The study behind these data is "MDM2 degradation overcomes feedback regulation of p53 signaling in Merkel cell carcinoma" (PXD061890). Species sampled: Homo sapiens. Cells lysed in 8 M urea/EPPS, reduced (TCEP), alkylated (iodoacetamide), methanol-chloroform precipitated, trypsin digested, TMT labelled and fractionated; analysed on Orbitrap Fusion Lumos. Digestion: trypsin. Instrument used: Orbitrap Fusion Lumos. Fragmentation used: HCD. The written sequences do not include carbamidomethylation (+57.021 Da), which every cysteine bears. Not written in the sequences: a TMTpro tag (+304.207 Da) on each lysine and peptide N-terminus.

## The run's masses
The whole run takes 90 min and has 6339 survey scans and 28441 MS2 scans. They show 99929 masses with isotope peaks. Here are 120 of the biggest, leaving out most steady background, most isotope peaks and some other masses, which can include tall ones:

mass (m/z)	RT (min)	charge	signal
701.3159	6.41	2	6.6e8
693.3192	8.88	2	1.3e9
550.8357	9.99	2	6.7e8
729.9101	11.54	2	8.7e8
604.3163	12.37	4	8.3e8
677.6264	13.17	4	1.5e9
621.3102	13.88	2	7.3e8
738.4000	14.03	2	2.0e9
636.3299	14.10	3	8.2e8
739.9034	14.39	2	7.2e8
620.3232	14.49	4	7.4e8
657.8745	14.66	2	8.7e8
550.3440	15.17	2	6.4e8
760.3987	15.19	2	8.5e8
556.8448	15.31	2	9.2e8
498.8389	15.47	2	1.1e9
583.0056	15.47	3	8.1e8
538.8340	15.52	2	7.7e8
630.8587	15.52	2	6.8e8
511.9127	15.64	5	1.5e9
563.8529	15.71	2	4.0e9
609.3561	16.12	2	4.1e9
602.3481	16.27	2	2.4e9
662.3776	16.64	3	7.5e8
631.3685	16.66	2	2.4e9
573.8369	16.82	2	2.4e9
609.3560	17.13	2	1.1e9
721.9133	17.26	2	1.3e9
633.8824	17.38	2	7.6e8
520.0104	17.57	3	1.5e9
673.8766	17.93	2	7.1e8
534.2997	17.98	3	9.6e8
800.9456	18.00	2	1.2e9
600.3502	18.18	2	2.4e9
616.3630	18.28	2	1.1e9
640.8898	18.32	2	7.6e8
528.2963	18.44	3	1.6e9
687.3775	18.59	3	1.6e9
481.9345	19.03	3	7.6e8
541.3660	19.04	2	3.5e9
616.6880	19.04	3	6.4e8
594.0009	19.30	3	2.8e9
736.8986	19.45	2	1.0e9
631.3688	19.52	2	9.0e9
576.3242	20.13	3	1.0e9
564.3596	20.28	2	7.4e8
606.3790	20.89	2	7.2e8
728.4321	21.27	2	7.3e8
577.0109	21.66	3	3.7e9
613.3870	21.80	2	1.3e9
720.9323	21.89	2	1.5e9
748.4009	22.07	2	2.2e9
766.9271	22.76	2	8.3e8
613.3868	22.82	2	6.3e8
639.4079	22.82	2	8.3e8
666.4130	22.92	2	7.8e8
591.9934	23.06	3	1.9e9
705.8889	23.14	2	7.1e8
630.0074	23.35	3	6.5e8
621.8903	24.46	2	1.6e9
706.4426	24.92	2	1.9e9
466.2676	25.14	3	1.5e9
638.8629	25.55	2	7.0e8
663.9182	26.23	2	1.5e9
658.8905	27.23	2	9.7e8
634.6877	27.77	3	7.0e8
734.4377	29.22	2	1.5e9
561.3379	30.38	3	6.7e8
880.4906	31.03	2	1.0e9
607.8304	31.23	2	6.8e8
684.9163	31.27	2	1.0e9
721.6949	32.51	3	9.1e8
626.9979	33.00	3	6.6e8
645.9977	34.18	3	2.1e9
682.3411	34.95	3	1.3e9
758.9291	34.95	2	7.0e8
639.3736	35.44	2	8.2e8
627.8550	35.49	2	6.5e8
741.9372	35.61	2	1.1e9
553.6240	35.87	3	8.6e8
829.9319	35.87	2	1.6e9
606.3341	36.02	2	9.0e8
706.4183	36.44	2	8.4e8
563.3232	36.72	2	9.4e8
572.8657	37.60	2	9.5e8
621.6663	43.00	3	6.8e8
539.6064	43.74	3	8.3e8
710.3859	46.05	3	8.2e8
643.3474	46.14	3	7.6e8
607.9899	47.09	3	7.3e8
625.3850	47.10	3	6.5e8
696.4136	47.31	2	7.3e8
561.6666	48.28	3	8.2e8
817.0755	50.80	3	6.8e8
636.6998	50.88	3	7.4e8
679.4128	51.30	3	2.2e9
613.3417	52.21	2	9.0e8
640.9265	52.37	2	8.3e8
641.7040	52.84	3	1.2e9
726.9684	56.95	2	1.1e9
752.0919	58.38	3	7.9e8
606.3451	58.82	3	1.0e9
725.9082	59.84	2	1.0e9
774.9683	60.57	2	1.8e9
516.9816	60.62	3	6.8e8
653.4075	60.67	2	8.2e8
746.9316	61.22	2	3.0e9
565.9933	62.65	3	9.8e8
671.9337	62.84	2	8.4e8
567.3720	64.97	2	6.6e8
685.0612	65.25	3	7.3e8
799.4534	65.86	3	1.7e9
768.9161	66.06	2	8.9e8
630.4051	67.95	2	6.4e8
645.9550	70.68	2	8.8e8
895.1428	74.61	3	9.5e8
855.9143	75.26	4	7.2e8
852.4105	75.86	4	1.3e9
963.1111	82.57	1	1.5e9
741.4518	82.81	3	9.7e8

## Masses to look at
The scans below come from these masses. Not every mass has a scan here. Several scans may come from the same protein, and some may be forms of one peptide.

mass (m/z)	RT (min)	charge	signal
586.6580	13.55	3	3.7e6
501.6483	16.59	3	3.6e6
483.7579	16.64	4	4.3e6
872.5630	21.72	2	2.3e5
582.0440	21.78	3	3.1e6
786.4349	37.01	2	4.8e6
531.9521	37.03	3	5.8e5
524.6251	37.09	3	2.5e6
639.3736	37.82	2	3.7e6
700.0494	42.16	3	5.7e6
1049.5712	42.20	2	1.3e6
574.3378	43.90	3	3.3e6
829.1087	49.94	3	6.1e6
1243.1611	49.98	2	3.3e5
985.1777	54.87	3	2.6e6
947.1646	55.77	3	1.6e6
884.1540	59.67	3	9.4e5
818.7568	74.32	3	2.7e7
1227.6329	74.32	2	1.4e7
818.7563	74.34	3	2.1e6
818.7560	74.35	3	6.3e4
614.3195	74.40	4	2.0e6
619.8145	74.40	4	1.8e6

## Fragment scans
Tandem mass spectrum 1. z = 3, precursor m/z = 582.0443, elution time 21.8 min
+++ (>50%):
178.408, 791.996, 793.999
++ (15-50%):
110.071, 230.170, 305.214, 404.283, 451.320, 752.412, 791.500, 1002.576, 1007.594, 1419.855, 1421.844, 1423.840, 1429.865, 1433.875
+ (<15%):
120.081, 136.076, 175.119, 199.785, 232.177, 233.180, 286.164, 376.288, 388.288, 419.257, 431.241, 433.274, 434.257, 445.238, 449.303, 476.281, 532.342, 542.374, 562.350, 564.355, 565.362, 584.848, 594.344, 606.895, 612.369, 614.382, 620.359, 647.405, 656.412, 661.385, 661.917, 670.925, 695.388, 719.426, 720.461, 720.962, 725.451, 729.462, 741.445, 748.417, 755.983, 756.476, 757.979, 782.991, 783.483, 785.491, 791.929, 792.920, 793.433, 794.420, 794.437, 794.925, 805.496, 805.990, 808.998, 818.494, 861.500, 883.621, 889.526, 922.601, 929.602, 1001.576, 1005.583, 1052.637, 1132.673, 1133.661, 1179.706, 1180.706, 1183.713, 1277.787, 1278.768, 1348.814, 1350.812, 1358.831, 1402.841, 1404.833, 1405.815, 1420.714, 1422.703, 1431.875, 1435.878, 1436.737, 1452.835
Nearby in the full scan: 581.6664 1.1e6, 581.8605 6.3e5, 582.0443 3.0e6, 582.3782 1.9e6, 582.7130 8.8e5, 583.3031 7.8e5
Proposed peptide: VQESLKK
Estimated confidence: very likely
From: Programmed cell death 6-interacting protein (PDCD6IP, Q8WUM4) (or a close relative)
Identified fragments:
305.214,intact tag
376.288,a1
404.283,b1
451.320,y1
532.342,b2
542.374,y4(2+)
606.895,y5(2+)
647.405,b6(2+)
661.385,b3
661.917,y6-18(2+)
670.925,y6(2+)
748.417,b4
861.500,b5
883.621,y2

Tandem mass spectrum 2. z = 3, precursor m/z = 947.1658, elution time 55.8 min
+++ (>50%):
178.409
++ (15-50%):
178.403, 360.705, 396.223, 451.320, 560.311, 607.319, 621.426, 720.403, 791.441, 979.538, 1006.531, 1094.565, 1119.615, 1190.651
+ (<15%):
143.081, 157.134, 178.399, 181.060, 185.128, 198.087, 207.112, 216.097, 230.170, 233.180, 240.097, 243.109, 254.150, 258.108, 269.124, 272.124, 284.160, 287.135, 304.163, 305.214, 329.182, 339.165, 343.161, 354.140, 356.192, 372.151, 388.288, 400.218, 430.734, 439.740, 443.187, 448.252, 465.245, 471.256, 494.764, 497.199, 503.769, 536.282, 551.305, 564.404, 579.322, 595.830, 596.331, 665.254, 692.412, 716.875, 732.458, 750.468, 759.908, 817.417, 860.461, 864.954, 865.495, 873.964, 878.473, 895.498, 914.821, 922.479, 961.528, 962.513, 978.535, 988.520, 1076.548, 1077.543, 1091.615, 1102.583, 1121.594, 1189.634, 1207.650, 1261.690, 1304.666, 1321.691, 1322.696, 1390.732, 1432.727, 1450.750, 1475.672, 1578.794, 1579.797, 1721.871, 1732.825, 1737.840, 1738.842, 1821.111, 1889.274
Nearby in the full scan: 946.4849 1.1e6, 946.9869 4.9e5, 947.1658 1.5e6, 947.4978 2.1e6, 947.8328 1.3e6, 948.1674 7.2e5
Proposed peptide: CAALASQIAAEQNLDNDEGLK
Estimated confidence: near certain
From: Programmed cell death 6-interacting protein (PDCD6IP, Q8WUM4)
Identified fragments:
143.081,internal-AA
157.134,internal-AL-28
185.128,internal-AL
198.087,internal-SQ-18
216.097,internal-SQ
240.097,internal-EQ-18
243.109,internal-QN
258.108,internal-EQ
269.124,internal-ASQ-18
272.124,internal-AAE
287.135,internal-ASQ
305.214,intact tag
329.182,internal-SQI
343.161,internal-NLD
354.140,internal-EQN-18
356.192,internal-QNL
372.151,internal-EQN
400.218,internal-LASQ
443.187,internal-AEQN
451.320,y1
465.245,b1
536.282,b2
564.404,y2
579.322,a3
607.319,b3
621.426,y3
692.412,a4
720.403,b4
732.458,y4-18
750.468,y4
791.441,b5
860.461,b6-18
865.495,y5
878.473,b6
961.528,y6-18
962.513,y6-17
978.535,a7
979.538,y6
988.520,b7-18
1006.531,b7
1076.548,y7-18
1077.543,y7-17
1091.615,a8
1094.565,y7
1102.583,b8-17
1119.615,b8
1189.634,y8-18
1190.651,b9
1207.650,y8
1261.690,b10
1304.666,y9-17
1321.691,y9
1322.696,y9 isotope
1390.732,b11
1432.727,y10-17
1578.794,y11
1579.797,y11 isotope

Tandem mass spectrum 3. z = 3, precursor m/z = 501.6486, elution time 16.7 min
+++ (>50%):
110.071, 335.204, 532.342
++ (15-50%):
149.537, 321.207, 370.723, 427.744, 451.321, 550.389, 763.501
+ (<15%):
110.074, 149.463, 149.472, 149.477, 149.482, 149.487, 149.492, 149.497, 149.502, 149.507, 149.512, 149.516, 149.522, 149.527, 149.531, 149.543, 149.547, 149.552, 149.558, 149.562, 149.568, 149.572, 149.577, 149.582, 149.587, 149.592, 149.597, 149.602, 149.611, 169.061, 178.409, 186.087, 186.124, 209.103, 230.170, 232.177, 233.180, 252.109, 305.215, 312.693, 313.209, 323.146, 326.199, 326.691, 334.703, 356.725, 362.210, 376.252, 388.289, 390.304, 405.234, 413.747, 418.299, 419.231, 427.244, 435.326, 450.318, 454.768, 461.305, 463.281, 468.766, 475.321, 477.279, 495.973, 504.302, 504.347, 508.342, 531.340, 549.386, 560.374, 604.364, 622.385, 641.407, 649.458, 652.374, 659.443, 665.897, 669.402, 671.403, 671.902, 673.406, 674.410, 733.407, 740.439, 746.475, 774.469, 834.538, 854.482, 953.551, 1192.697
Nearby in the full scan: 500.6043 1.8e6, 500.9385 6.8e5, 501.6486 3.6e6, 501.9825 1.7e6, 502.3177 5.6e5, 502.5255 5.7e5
Proposed peptide: LNHANVVK
Estimated confidence: near certain
From: Inhibitor of nuclear factor kappa-B kinase subunit alpha (CHUK, O15111) (or a close relative)
Identified fragments:
110.071,immonium H
186.087,internal-AN
209.103,internal-HA
252.109,internal-NH
305.215,intact tag
323.146,internal-NHA
326.199,b3-18(2+)
326.691,b3-17(2+)
335.204,b3(2+)
362.210,b4-17(2+)
370.723,b4(2+)
390.304,a1
418.299,b1
419.231,b5-17(2+)
427.744,b5(2+)
451.321,y1
468.766,b6-17(2+)
477.279,b6(2+)
495.973,prec-17(3+)
504.347,a2
532.342,b2
550.389,y2
641.407,a3
649.458,y3
652.374,b3-17
669.402,b3
740.439,b4
746.475,y4-17
763.501,y4
834.538,y5
854.482,b5
953.551,b6

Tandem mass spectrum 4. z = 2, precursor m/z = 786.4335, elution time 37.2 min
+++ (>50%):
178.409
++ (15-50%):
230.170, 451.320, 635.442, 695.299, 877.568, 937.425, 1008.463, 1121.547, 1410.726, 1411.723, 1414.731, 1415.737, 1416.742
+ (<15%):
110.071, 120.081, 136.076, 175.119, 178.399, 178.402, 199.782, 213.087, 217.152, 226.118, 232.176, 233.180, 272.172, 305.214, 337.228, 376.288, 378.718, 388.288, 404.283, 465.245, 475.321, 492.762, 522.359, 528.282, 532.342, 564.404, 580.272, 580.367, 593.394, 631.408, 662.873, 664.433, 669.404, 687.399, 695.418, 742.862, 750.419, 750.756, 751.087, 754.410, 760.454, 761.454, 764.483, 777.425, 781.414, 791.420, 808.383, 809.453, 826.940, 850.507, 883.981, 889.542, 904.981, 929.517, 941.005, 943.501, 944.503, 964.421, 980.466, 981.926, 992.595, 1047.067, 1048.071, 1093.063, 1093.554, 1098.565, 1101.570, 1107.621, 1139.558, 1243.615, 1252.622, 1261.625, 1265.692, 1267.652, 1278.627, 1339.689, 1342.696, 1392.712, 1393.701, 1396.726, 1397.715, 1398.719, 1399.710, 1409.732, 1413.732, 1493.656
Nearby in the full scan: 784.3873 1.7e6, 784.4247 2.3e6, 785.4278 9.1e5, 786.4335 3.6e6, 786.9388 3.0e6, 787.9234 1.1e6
Proposed peptide: CDDLEALK
Estimated confidence: near certain
From: Integrin beta-1 (ITGB1, P05556)
Identified fragments:
305.214,intact tag
451.320,y1
465.245,b1
564.404,y2
580.272,b2
635.442,y3
695.299,b3
764.483,y4
777.425,prec-18(2+)
808.383,b4
877.568,y5
937.425,b5
980.466,a6
992.595,y6
1008.463,b6
1093.554,a7
1107.621,y7
1121.547,b7

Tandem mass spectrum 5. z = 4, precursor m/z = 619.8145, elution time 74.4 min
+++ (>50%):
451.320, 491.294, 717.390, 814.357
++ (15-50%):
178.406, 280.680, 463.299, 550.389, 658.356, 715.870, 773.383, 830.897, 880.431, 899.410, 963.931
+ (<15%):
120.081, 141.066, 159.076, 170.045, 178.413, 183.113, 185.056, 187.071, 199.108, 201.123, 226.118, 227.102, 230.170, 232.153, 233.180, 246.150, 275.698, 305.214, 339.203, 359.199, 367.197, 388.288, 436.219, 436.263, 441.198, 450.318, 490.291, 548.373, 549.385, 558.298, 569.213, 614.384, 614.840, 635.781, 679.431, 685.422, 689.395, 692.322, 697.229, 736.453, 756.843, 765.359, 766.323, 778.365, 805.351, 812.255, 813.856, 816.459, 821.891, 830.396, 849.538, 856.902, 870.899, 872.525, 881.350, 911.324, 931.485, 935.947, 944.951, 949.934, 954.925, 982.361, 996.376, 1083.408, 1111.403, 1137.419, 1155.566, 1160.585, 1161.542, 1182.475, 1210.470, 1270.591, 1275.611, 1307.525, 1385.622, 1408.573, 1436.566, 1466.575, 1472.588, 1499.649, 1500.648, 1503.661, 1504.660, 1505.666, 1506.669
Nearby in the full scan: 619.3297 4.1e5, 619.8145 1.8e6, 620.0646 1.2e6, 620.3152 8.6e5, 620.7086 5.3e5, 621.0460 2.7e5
Proposed peptide: WPEVDDDSIEDLGEVK and a sodium ion in place of a proton (+21.982 Da), position not fixed by the fragments
Estimated confidence: very likely
From: Density-regulated protein (DENR, O43583)
Identified fragments:
159.076,internal-GE-28
183.113,internal-SI-18
187.071,internal-GE
199.108,internal-PE-28
201.123,internal-SI
227.102,internal-PE
275.698,y2(2+)
305.214,intact tag
441.198,internal-PEVD
451.320,y1
463.299,a1
491.294,b1
550.389,y2
558.298,y7(2+)
614.840,y8(2+)
658.356,y9(2+)
679.431,y3
689.395,a3
715.870,y10(2+)
717.390,b3
736.453,y4
773.383,y11(2+)
816.459,b4
821.891,y12-18(2+)
830.897,y12(2+)
849.538,y5
880.431,y13(2+)
931.485,b5
935.947,y14-18(2+)
944.951,y14(2+)
1161.542,b7

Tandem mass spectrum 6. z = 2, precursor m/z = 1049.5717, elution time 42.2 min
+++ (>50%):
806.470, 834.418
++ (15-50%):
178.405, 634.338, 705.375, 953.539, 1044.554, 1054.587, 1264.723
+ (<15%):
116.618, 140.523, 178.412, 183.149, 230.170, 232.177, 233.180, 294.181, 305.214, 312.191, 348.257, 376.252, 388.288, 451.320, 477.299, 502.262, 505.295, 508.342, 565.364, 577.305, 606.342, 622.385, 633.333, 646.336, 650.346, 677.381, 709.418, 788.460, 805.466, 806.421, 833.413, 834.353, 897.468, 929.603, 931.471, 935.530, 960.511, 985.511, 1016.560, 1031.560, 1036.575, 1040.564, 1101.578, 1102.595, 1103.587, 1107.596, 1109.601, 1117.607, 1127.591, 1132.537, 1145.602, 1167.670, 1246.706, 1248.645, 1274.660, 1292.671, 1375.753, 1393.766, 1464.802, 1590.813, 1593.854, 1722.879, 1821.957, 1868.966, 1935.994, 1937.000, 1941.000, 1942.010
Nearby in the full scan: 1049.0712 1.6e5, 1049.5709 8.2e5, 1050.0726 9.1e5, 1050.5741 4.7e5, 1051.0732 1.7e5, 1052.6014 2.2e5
Proposed peptide: AEEAEPITFPSGGGK
Estimated confidence: near certain
From: Striatin-3 (STRN3, Q13033)
Identified fragments:
294.181,internal-PIT-18
305.214,intact tag
312.191,internal-PIT
348.257,a1
376.252,b1
451.320,y1
477.299,a2
505.295,b2
508.342,y2
565.364,y3
606.342,a3
622.385,y4
634.338,b3
677.381,a4
705.375,b4
709.418,y5
788.460,y6-18
806.421,a5
806.470,y6
834.418,b5
931.471,b6
935.530,y7-18
953.539,y7
1016.560,a7
1036.575,y8-18
1040.564,prec-18(2+)
1044.554,b7
1054.587,y8
1117.607,a8
1127.591,b8-18
1145.602,b8
1167.670,y9
1246.706,y10-18
1264.723,y10
1274.660,b9-18
1292.671,b9
1375.753,y11-18
1393.766,y11
1464.802,y12
1590.813,b13
1593.854,y13
1722.879,y14

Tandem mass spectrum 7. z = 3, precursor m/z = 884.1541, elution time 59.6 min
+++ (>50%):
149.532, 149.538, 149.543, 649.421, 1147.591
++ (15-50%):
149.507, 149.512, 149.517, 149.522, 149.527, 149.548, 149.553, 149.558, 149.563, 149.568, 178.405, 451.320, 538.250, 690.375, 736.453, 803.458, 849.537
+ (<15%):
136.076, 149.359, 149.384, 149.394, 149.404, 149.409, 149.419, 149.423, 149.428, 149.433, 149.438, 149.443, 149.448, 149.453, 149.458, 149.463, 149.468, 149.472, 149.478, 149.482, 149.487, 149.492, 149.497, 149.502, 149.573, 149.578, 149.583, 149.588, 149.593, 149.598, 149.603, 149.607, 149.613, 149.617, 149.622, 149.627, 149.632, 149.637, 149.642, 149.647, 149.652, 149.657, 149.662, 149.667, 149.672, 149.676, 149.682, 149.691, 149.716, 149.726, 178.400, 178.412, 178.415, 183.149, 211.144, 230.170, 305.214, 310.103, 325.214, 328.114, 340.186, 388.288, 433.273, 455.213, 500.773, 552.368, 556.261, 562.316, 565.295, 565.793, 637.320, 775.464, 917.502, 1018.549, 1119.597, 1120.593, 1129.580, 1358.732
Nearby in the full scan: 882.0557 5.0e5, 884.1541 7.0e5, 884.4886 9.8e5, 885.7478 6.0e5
Proposed peptide: QEQINTEPLEDTVLSPTK
Estimated confidence: near certain
From: DNA-directed RNA polymerase I subunit RPA34 (POLR1G, O15446)
Identified fragments:
305.214,intact tag
325.214,y3(2+)
340.186,internal-EPL
433.273,b1
451.320,y1
455.213,internal-PLED
552.368,y2
556.261,internal-PLEDT
562.316,b2
649.421,y3
690.375,b3
736.453,y4
775.464,a4
803.458,b4
849.537,y5
917.502,b5
1018.549,b6
1119.597,a7
1120.593,a7 isotope
1129.580,b7-18
1147.591,b7

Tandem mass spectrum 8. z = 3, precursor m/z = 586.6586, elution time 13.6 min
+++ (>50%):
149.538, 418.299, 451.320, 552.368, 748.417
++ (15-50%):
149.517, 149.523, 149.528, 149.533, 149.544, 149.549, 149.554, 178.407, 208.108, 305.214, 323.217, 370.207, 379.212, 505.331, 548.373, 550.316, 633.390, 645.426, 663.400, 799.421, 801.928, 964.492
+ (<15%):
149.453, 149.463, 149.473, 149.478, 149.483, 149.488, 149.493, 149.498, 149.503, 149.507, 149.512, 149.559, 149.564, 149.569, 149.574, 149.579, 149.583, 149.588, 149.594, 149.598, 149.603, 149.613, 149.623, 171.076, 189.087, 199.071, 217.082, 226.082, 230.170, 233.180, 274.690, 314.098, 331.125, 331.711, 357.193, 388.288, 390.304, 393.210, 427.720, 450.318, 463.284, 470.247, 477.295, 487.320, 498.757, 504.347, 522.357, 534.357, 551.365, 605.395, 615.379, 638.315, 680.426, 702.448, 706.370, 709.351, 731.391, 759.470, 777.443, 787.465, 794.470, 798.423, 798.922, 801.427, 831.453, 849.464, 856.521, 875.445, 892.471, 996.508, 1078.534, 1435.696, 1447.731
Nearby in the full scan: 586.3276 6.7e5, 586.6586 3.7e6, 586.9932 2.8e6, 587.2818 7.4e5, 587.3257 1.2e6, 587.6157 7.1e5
Proposed peptide: LSQDTDNQTK
Estimated confidence: near certain
From: F-box only protein 9 (FBXO9, Q9UK97)
Identified fragments:
305.214,intact tag
331.125,internal-SQD
331.711,y3-18(2+)
390.304,a1
418.299,b1
451.320,y1
487.320,b2-18
505.331,b2
534.357,y2-18
552.368,y2
605.395,a3
615.379,b3-18
633.390,b3
663.400,y3-17
680.426,y3
731.391,b4-17
748.417,b4
777.443,y4-17
794.470,y4
831.453,b5-18
849.464,b5
892.471,y5-17
964.492,b6
1078.534,b7

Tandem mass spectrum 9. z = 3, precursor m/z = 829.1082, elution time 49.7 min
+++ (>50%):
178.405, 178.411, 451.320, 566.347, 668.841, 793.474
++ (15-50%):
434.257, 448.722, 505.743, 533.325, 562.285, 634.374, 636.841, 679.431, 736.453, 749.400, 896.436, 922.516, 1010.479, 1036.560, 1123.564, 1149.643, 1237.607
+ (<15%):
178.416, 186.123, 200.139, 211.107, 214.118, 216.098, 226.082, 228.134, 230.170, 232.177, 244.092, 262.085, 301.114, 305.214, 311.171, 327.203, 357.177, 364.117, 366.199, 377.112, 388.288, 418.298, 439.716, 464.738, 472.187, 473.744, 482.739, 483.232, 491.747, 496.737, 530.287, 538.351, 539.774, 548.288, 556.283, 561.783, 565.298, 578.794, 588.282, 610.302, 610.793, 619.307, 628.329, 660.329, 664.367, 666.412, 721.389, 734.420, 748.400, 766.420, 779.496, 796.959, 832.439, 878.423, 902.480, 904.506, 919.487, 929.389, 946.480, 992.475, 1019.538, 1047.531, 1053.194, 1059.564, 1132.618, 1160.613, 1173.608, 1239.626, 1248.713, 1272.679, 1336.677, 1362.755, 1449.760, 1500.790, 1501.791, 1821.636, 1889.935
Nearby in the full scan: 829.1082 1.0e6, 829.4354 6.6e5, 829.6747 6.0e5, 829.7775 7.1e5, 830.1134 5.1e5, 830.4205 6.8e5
Proposed peptide: EVTDM[Oxidation]NLNVINEGGIDK
Estimated confidence: near certain
From: Protein Niban 2 (NIBAN2, Q96TA1)
Identified fragments:
186.123,internal-NV-28
200.139,internal-NL-28
214.118,internal-NV
216.098,internal-NE-28
226.082,internal-NE-18
228.134,internal-NL
244.092,internal-NE
262.085,internal-M[Oxidation]N
301.114,internal-NEG
305.214,intact tag
327.203,internal-LNV
357.177,internal-INE
364.117,internal-TDM[Oxidation]
377.112,internal-DM[Oxidation]N
434.257,b1
451.320,y1
533.325,b2
566.347,y2
634.374,b3
679.431,y3
736.453,y4
749.400,b4
793.474,y5
832.439,b5-64
878.423,b5-18
896.436,b5
904.506,y6-18
922.516,y6
946.480,b6-64
992.475,b6-18
1010.479,b6
1019.538,y7-17
1036.560,y7
1059.564,b7-64
1123.564,b7
1132.618,y8-17
1149.643,y8
1173.608,b8-64
1237.607,b8
1248.713,y9
1272.679,b9-64
1336.677,b9
1362.755,y10
1449.760,b10

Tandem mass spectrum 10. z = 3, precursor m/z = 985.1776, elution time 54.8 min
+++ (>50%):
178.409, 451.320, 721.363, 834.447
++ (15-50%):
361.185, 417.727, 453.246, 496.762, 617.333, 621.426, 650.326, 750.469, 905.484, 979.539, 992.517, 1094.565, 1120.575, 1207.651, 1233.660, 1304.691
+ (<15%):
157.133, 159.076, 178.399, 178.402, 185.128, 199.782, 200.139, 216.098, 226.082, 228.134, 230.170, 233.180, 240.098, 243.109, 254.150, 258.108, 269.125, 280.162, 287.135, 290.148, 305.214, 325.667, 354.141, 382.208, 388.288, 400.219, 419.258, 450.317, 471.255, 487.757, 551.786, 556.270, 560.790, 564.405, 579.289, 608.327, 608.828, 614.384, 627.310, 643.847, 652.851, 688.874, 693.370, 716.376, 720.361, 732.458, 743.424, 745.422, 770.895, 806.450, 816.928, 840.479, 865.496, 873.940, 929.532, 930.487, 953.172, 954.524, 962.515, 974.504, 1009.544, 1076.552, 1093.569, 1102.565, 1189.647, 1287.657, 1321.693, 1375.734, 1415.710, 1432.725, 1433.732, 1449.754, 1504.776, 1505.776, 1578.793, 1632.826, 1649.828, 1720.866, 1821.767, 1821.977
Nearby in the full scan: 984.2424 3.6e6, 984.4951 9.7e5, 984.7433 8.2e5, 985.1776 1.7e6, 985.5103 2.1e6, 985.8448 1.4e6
Compared with scan 2, this peptide measures about 114.04 Da heavier. Shared peaks include scan 2's y3, y4, y5, y6, y7, y8, y9 and y11. Shifted by that mass: that scan's b1 to 579.289 (b2 here), b2 to 650.326 (b3 here), b3 to 721.363 (b4 here), b4 to 834.447 (b5 here), b5 to 905.484 (b6 here).
Proposed peptide: NCAALASQIAAEQNLDNDEGLK
Estimated confidence: near certain
From: Programmed cell death 6-interacting protein (PDCD6IP, Q8WUM4)
Identified fragments:
157.133,internal-AL-28
159.076,internal-AS
185.128,internal-AL
200.139,internal-NL-28
216.098,internal-SQ
228.134,internal-NL
240.098,internal-EQ-18
243.109,internal-QN
258.108,internal-EQ
269.125,internal-ASQ-18
287.135,internal-ASQ
305.214,intact tag
400.219,internal-LASQ
419.258,b1
451.320,y1
564.405,y2
579.289,b2
621.426,y3
650.326,b3
693.370,a4
716.376,y10-18(2+)
721.363,b4
732.458,y4-18
750.469,y4
806.450,a5
834.447,b5
865.496,y5
905.484,b6
962.515,y6-17
974.504,b7-18
979.539,y6
992.517,b7
1076.552,y7-18
1094.565,y7
1102.565,b8-18
1120.575,b8
1189.647,y8-18
1207.651,y8
1233.660,b9
1304.691,b10
1321.693,y9
1375.734,b11
1432.725,y10-17
1433.732,y10-17 isotope
1449.754,y10
1504.776,b12
1505.776,b12 isotope
1578.793,y11
1632.826,b13
1649.828,y12
1720.866,y13

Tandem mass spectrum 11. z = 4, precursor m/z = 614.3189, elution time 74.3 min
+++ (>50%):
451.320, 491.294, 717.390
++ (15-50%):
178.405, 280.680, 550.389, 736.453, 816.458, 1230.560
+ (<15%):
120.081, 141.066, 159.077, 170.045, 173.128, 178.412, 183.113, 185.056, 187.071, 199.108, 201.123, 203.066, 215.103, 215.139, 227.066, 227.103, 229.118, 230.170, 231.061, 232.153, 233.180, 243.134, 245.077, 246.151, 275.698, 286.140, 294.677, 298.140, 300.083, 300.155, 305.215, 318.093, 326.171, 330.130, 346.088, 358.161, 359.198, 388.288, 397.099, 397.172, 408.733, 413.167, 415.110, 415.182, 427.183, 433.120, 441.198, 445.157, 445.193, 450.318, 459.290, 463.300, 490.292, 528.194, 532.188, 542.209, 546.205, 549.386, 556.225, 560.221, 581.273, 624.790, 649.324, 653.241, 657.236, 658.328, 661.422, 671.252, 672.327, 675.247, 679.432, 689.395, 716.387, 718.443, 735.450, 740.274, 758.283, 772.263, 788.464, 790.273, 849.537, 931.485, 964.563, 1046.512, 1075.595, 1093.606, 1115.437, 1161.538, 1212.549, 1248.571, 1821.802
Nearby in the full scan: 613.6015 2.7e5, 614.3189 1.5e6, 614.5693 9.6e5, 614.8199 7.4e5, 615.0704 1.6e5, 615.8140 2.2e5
Compared with scan 5, this peptide measures about 21.98 Da lighter. The peaks in common include that scan's b5, b7, y1, y2, y2(2+), y3, y4 and y5.
Proposed peptide: WPEVDDDSIEDLGEVK
Estimated confidence: near certain
From: Density-regulated protein (DENR, O43583)
Identified fragments:
159.077,internal-GE-28
173.128,internal-SI-28
183.113,internal-SI-18
185.056,internal-DS-18
187.071,internal-GE
199.108,internal-PE-28
201.123,internal-SI
203.066,internal-DS
215.103,internal-VD
215.139,internal-IE-28
227.066,internal-ED-18
227.103,internal-PE
229.118,internal-EV
231.061,internal-DD
243.134,internal-IE
245.077,internal-ED
275.698,y2(2+)
286.140,internal-DLG
300.083,internal-DDS-18
300.155,internal-LGE
305.215,intact tag
318.093,internal-DDS
326.171,internal-PEV
330.130,internal-VDD
346.088,internal-DDD
358.161,internal-IED
415.182,internal-EDLG
433.120,internal-DDDS
441.198,internal-PEVD
445.157,internal-VDDD
445.193,internal-DSIE
451.320,y1
463.300,a1
491.294,b1
550.389,y2
556.225,internal-PEVDD
661.422,y3-18
671.252,internal-PEVDDD
679.432,y3
689.395,a3
717.390,b3
718.443,y4-18
736.453,y4
788.464,a4
816.458,b4
849.537,y5
931.485,b5
964.563,y6
1046.512,b6
1075.595,y7-18
1093.606,y7
1161.538,b7
1230.560,b8-18
1248.571,b8

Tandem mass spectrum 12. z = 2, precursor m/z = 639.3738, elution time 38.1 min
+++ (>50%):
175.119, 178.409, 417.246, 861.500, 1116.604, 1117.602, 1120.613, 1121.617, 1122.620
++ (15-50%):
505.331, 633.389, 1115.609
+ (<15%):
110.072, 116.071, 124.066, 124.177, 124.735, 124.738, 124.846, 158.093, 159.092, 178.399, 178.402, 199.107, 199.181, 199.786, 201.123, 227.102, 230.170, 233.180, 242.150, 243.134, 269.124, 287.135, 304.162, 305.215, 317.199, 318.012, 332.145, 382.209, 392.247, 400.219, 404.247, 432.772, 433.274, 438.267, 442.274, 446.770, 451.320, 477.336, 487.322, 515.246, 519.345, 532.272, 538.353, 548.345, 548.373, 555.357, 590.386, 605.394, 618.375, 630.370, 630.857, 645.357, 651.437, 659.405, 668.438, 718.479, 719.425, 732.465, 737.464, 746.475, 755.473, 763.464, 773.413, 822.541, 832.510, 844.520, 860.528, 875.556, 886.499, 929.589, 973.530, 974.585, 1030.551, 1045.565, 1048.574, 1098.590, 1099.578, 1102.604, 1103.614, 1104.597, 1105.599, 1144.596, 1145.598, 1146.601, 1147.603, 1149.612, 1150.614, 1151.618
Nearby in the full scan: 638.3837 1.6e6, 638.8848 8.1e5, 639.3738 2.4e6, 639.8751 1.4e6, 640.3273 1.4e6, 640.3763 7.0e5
Proposed peptide: SIQLDLER
Estimated confidence: near certain
From: Inhibitor of nuclear factor kappa-B kinase subunit alpha (CHUK, O15111)
Identified fragments:
158.093,y1-17
175.119,y1
287.135,y2-17
304.162,y2
305.215,intact tag
392.247,b1
400.219,y3-17
417.246,y3
477.336,a2
487.322,b2-18
505.331,b2
515.246,y4-17
532.272,y4
605.394,a3
630.370,prec-18(2+)
630.857,prec-17(2+)
633.389,b3
645.357,y5
718.479,a4
746.475,b4
773.413,y6
861.500,b5
886.499,y7
974.585,b6

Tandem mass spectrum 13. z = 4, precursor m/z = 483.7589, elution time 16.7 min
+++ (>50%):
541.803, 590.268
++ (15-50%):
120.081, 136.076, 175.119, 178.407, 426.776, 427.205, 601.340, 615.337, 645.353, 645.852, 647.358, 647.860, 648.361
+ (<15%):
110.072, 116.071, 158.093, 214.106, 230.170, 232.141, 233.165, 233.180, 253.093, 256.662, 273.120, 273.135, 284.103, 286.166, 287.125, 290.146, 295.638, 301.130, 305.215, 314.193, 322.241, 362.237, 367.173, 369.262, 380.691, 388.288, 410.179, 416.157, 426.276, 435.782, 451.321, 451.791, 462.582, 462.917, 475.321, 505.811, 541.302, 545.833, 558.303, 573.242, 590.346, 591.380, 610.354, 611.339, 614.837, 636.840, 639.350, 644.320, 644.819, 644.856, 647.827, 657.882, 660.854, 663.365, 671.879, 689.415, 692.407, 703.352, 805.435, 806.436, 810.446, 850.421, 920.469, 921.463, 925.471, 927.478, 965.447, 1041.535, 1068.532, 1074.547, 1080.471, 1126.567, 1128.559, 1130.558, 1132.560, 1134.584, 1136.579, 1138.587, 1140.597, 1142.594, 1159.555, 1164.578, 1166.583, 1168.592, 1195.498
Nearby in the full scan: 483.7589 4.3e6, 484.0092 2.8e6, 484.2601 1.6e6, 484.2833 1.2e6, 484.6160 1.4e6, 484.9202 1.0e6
Proposed peptide: KDN[Deamidated]DFIYHDR
Estimated confidence: near certain
From: Programmed cell death 6-interacting protein (PDCD6IP, Q8WUM4)
Identified fragments:
110.072,immonium H
120.081,immonium F
136.076,immonium Y
158.093,y1-17
175.119,y1
214.106,y3(2+)
253.093,internal-HD
273.120,y2-17
273.135,internal-YH-28
287.125,y4-17(2+)
290.146,y2
295.638,y4(2+)
301.130,internal-YH
305.215,intact tag
369.262,b1(2+)
410.179,y3-17
416.157,internal-YHD
426.776,b2(2+)
427.205,y3
541.803,b4(2+)
573.242,y4-17
590.268,y4
615.337,b5(2+)
663.365,b6-17(2+)
671.879,b6(2+)
703.352,y5
850.421,y6
965.447,y7
1080.471,y8
1195.498,y9

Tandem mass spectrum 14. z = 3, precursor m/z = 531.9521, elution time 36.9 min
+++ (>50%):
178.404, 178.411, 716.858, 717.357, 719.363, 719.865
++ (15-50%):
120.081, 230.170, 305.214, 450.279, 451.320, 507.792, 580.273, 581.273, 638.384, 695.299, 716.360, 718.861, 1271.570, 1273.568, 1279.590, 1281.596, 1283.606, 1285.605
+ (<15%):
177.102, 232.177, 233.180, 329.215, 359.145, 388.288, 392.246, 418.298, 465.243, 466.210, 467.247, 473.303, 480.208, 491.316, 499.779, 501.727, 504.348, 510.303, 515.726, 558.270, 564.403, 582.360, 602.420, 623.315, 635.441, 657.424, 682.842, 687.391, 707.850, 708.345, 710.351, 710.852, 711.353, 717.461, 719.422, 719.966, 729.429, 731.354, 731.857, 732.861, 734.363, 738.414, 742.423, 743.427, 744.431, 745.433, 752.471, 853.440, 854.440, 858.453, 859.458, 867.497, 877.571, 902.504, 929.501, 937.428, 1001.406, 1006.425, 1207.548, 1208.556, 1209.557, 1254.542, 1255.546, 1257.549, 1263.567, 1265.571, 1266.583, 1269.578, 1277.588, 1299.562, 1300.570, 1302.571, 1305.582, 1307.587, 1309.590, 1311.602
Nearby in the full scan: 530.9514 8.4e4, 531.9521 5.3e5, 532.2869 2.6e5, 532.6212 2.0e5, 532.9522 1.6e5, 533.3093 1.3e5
Proposed peptide: not identified

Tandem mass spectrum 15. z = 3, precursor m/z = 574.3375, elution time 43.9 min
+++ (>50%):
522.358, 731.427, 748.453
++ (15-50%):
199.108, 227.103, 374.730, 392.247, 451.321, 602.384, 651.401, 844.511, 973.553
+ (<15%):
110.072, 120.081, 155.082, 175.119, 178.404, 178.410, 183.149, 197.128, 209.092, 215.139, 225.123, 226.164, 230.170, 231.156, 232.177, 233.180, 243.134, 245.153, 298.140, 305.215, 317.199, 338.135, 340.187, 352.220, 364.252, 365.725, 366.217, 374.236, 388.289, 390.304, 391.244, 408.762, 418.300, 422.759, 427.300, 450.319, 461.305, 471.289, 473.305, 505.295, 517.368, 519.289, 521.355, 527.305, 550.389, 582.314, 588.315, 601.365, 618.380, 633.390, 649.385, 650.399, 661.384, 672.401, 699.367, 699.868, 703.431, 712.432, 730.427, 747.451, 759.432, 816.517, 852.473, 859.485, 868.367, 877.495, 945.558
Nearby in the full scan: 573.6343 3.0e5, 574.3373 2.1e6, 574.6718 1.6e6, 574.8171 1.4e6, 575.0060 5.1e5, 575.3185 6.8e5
Proposed peptide: SPLELEPEAK
Estimated confidence: near certain
From: DNA damage-binding protein 2 (DDB2, Q92466)
Identified fragments:
199.108,internal-EP-28
209.092,internal-EP-18
215.139,internal-LE-28
225.123,internal-LE-18
226.164,y1(2+)
227.103,internal-EP
243.134,internal-LE
298.140,internal-PEA
305.215,intact tag
317.199,y3-18(2+)
340.187,internal-PLE
364.252,a1
365.725,y4-18(2+)
366.217,y4-17(2+)
374.730,y4(2+)
392.247,b1
451.321,y1
461.305,a2
471.289,b2-18
522.358,y2
582.314,internal-PLELE
602.384,b3
633.390,y3-18
651.401,y3
703.431,a4
731.427,b4
748.453,y4
816.517,a5
844.511,b5
859.485,y5-18
877.495,y5
945.558,a6
973.553,b6

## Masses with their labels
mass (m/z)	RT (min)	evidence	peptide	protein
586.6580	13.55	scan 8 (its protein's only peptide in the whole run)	LSQDTDNQTK	FBXO9 (rests on one peptide)
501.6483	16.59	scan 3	LNHANVVK	CHUK (or a close relative)
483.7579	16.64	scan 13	KDN[Deamidated]DFIYHDR	PDCD6IP
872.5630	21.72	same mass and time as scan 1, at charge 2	VQESLKK	PDCD6IP (or a close relative)
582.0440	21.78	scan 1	VQESLKK	PDCD6IP (or a close relative)
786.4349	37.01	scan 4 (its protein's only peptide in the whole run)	CDDLEALK	ITGB1 (rests on one peptide)
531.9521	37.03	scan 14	unlabelled	-
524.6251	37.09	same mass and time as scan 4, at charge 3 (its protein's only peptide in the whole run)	CDDLEALK	ITGB1 (rests on one peptide)
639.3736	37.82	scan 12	SIQLDLER	CHUK
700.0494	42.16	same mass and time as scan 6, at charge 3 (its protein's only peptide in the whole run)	AEEAEPITFPSGGGK	STRN3 (rests on one peptide)
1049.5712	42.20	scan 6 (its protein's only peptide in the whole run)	AEEAEPITFPSGGGK	STRN3 (rests on one peptide)
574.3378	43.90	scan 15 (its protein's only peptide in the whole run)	SPLELEPEAK	DDB2 (rests on one peptide)
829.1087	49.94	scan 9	EVTDM[Oxidation]NLNVINEGGIDK	NIBAN2
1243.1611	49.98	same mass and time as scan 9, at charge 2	EVTDM[Oxidation]NLNVINEGGIDK	NIBAN2
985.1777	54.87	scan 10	NCAALASQIAAEQNLDNDEGLK	PDCD6IP
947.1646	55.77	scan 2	CAALASQIAAEQNLDNDEGLK	PDCD6IP
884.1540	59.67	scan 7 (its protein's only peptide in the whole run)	QEQINTEPLEDTVLSPTK	POLR1G (rests on one peptide)
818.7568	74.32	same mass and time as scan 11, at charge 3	WPEVDDDSIEDLGEVK	DENR
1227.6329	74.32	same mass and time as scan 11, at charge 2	WPEVDDDSIEDLGEVK	DENR
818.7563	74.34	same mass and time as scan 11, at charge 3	WPEVDDDSIEDLGEVK	DENR
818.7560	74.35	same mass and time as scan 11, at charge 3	WPEVDDDSIEDLGEVK	DENR
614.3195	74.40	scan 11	WPEVDDDSIEDLGEVK	DENR
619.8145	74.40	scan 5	WPEVDDDSIEDLGEVK + a sodium ion in place of a proton (+21.982 Da) (site open)	DENR

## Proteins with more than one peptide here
- Scans 1, 2, 10 and 13: 4 peptides of Programmed cell death 6-interacting protein (PDCD6IP, Q8WUM4). These scans cover residues 126-147, 313-322 and 615-621 of its 868 residues. 1 of the peptides could also come from a close relative.
- Scans 3 and 12: 2 peptides of Inhibitor of nuclear factor kappa-B kinase subunit alpha (CHUK, O15111). These scans cover residues 68-75 and 486-493 of its 745 residues. 1 of the peptides could also come from a close relative.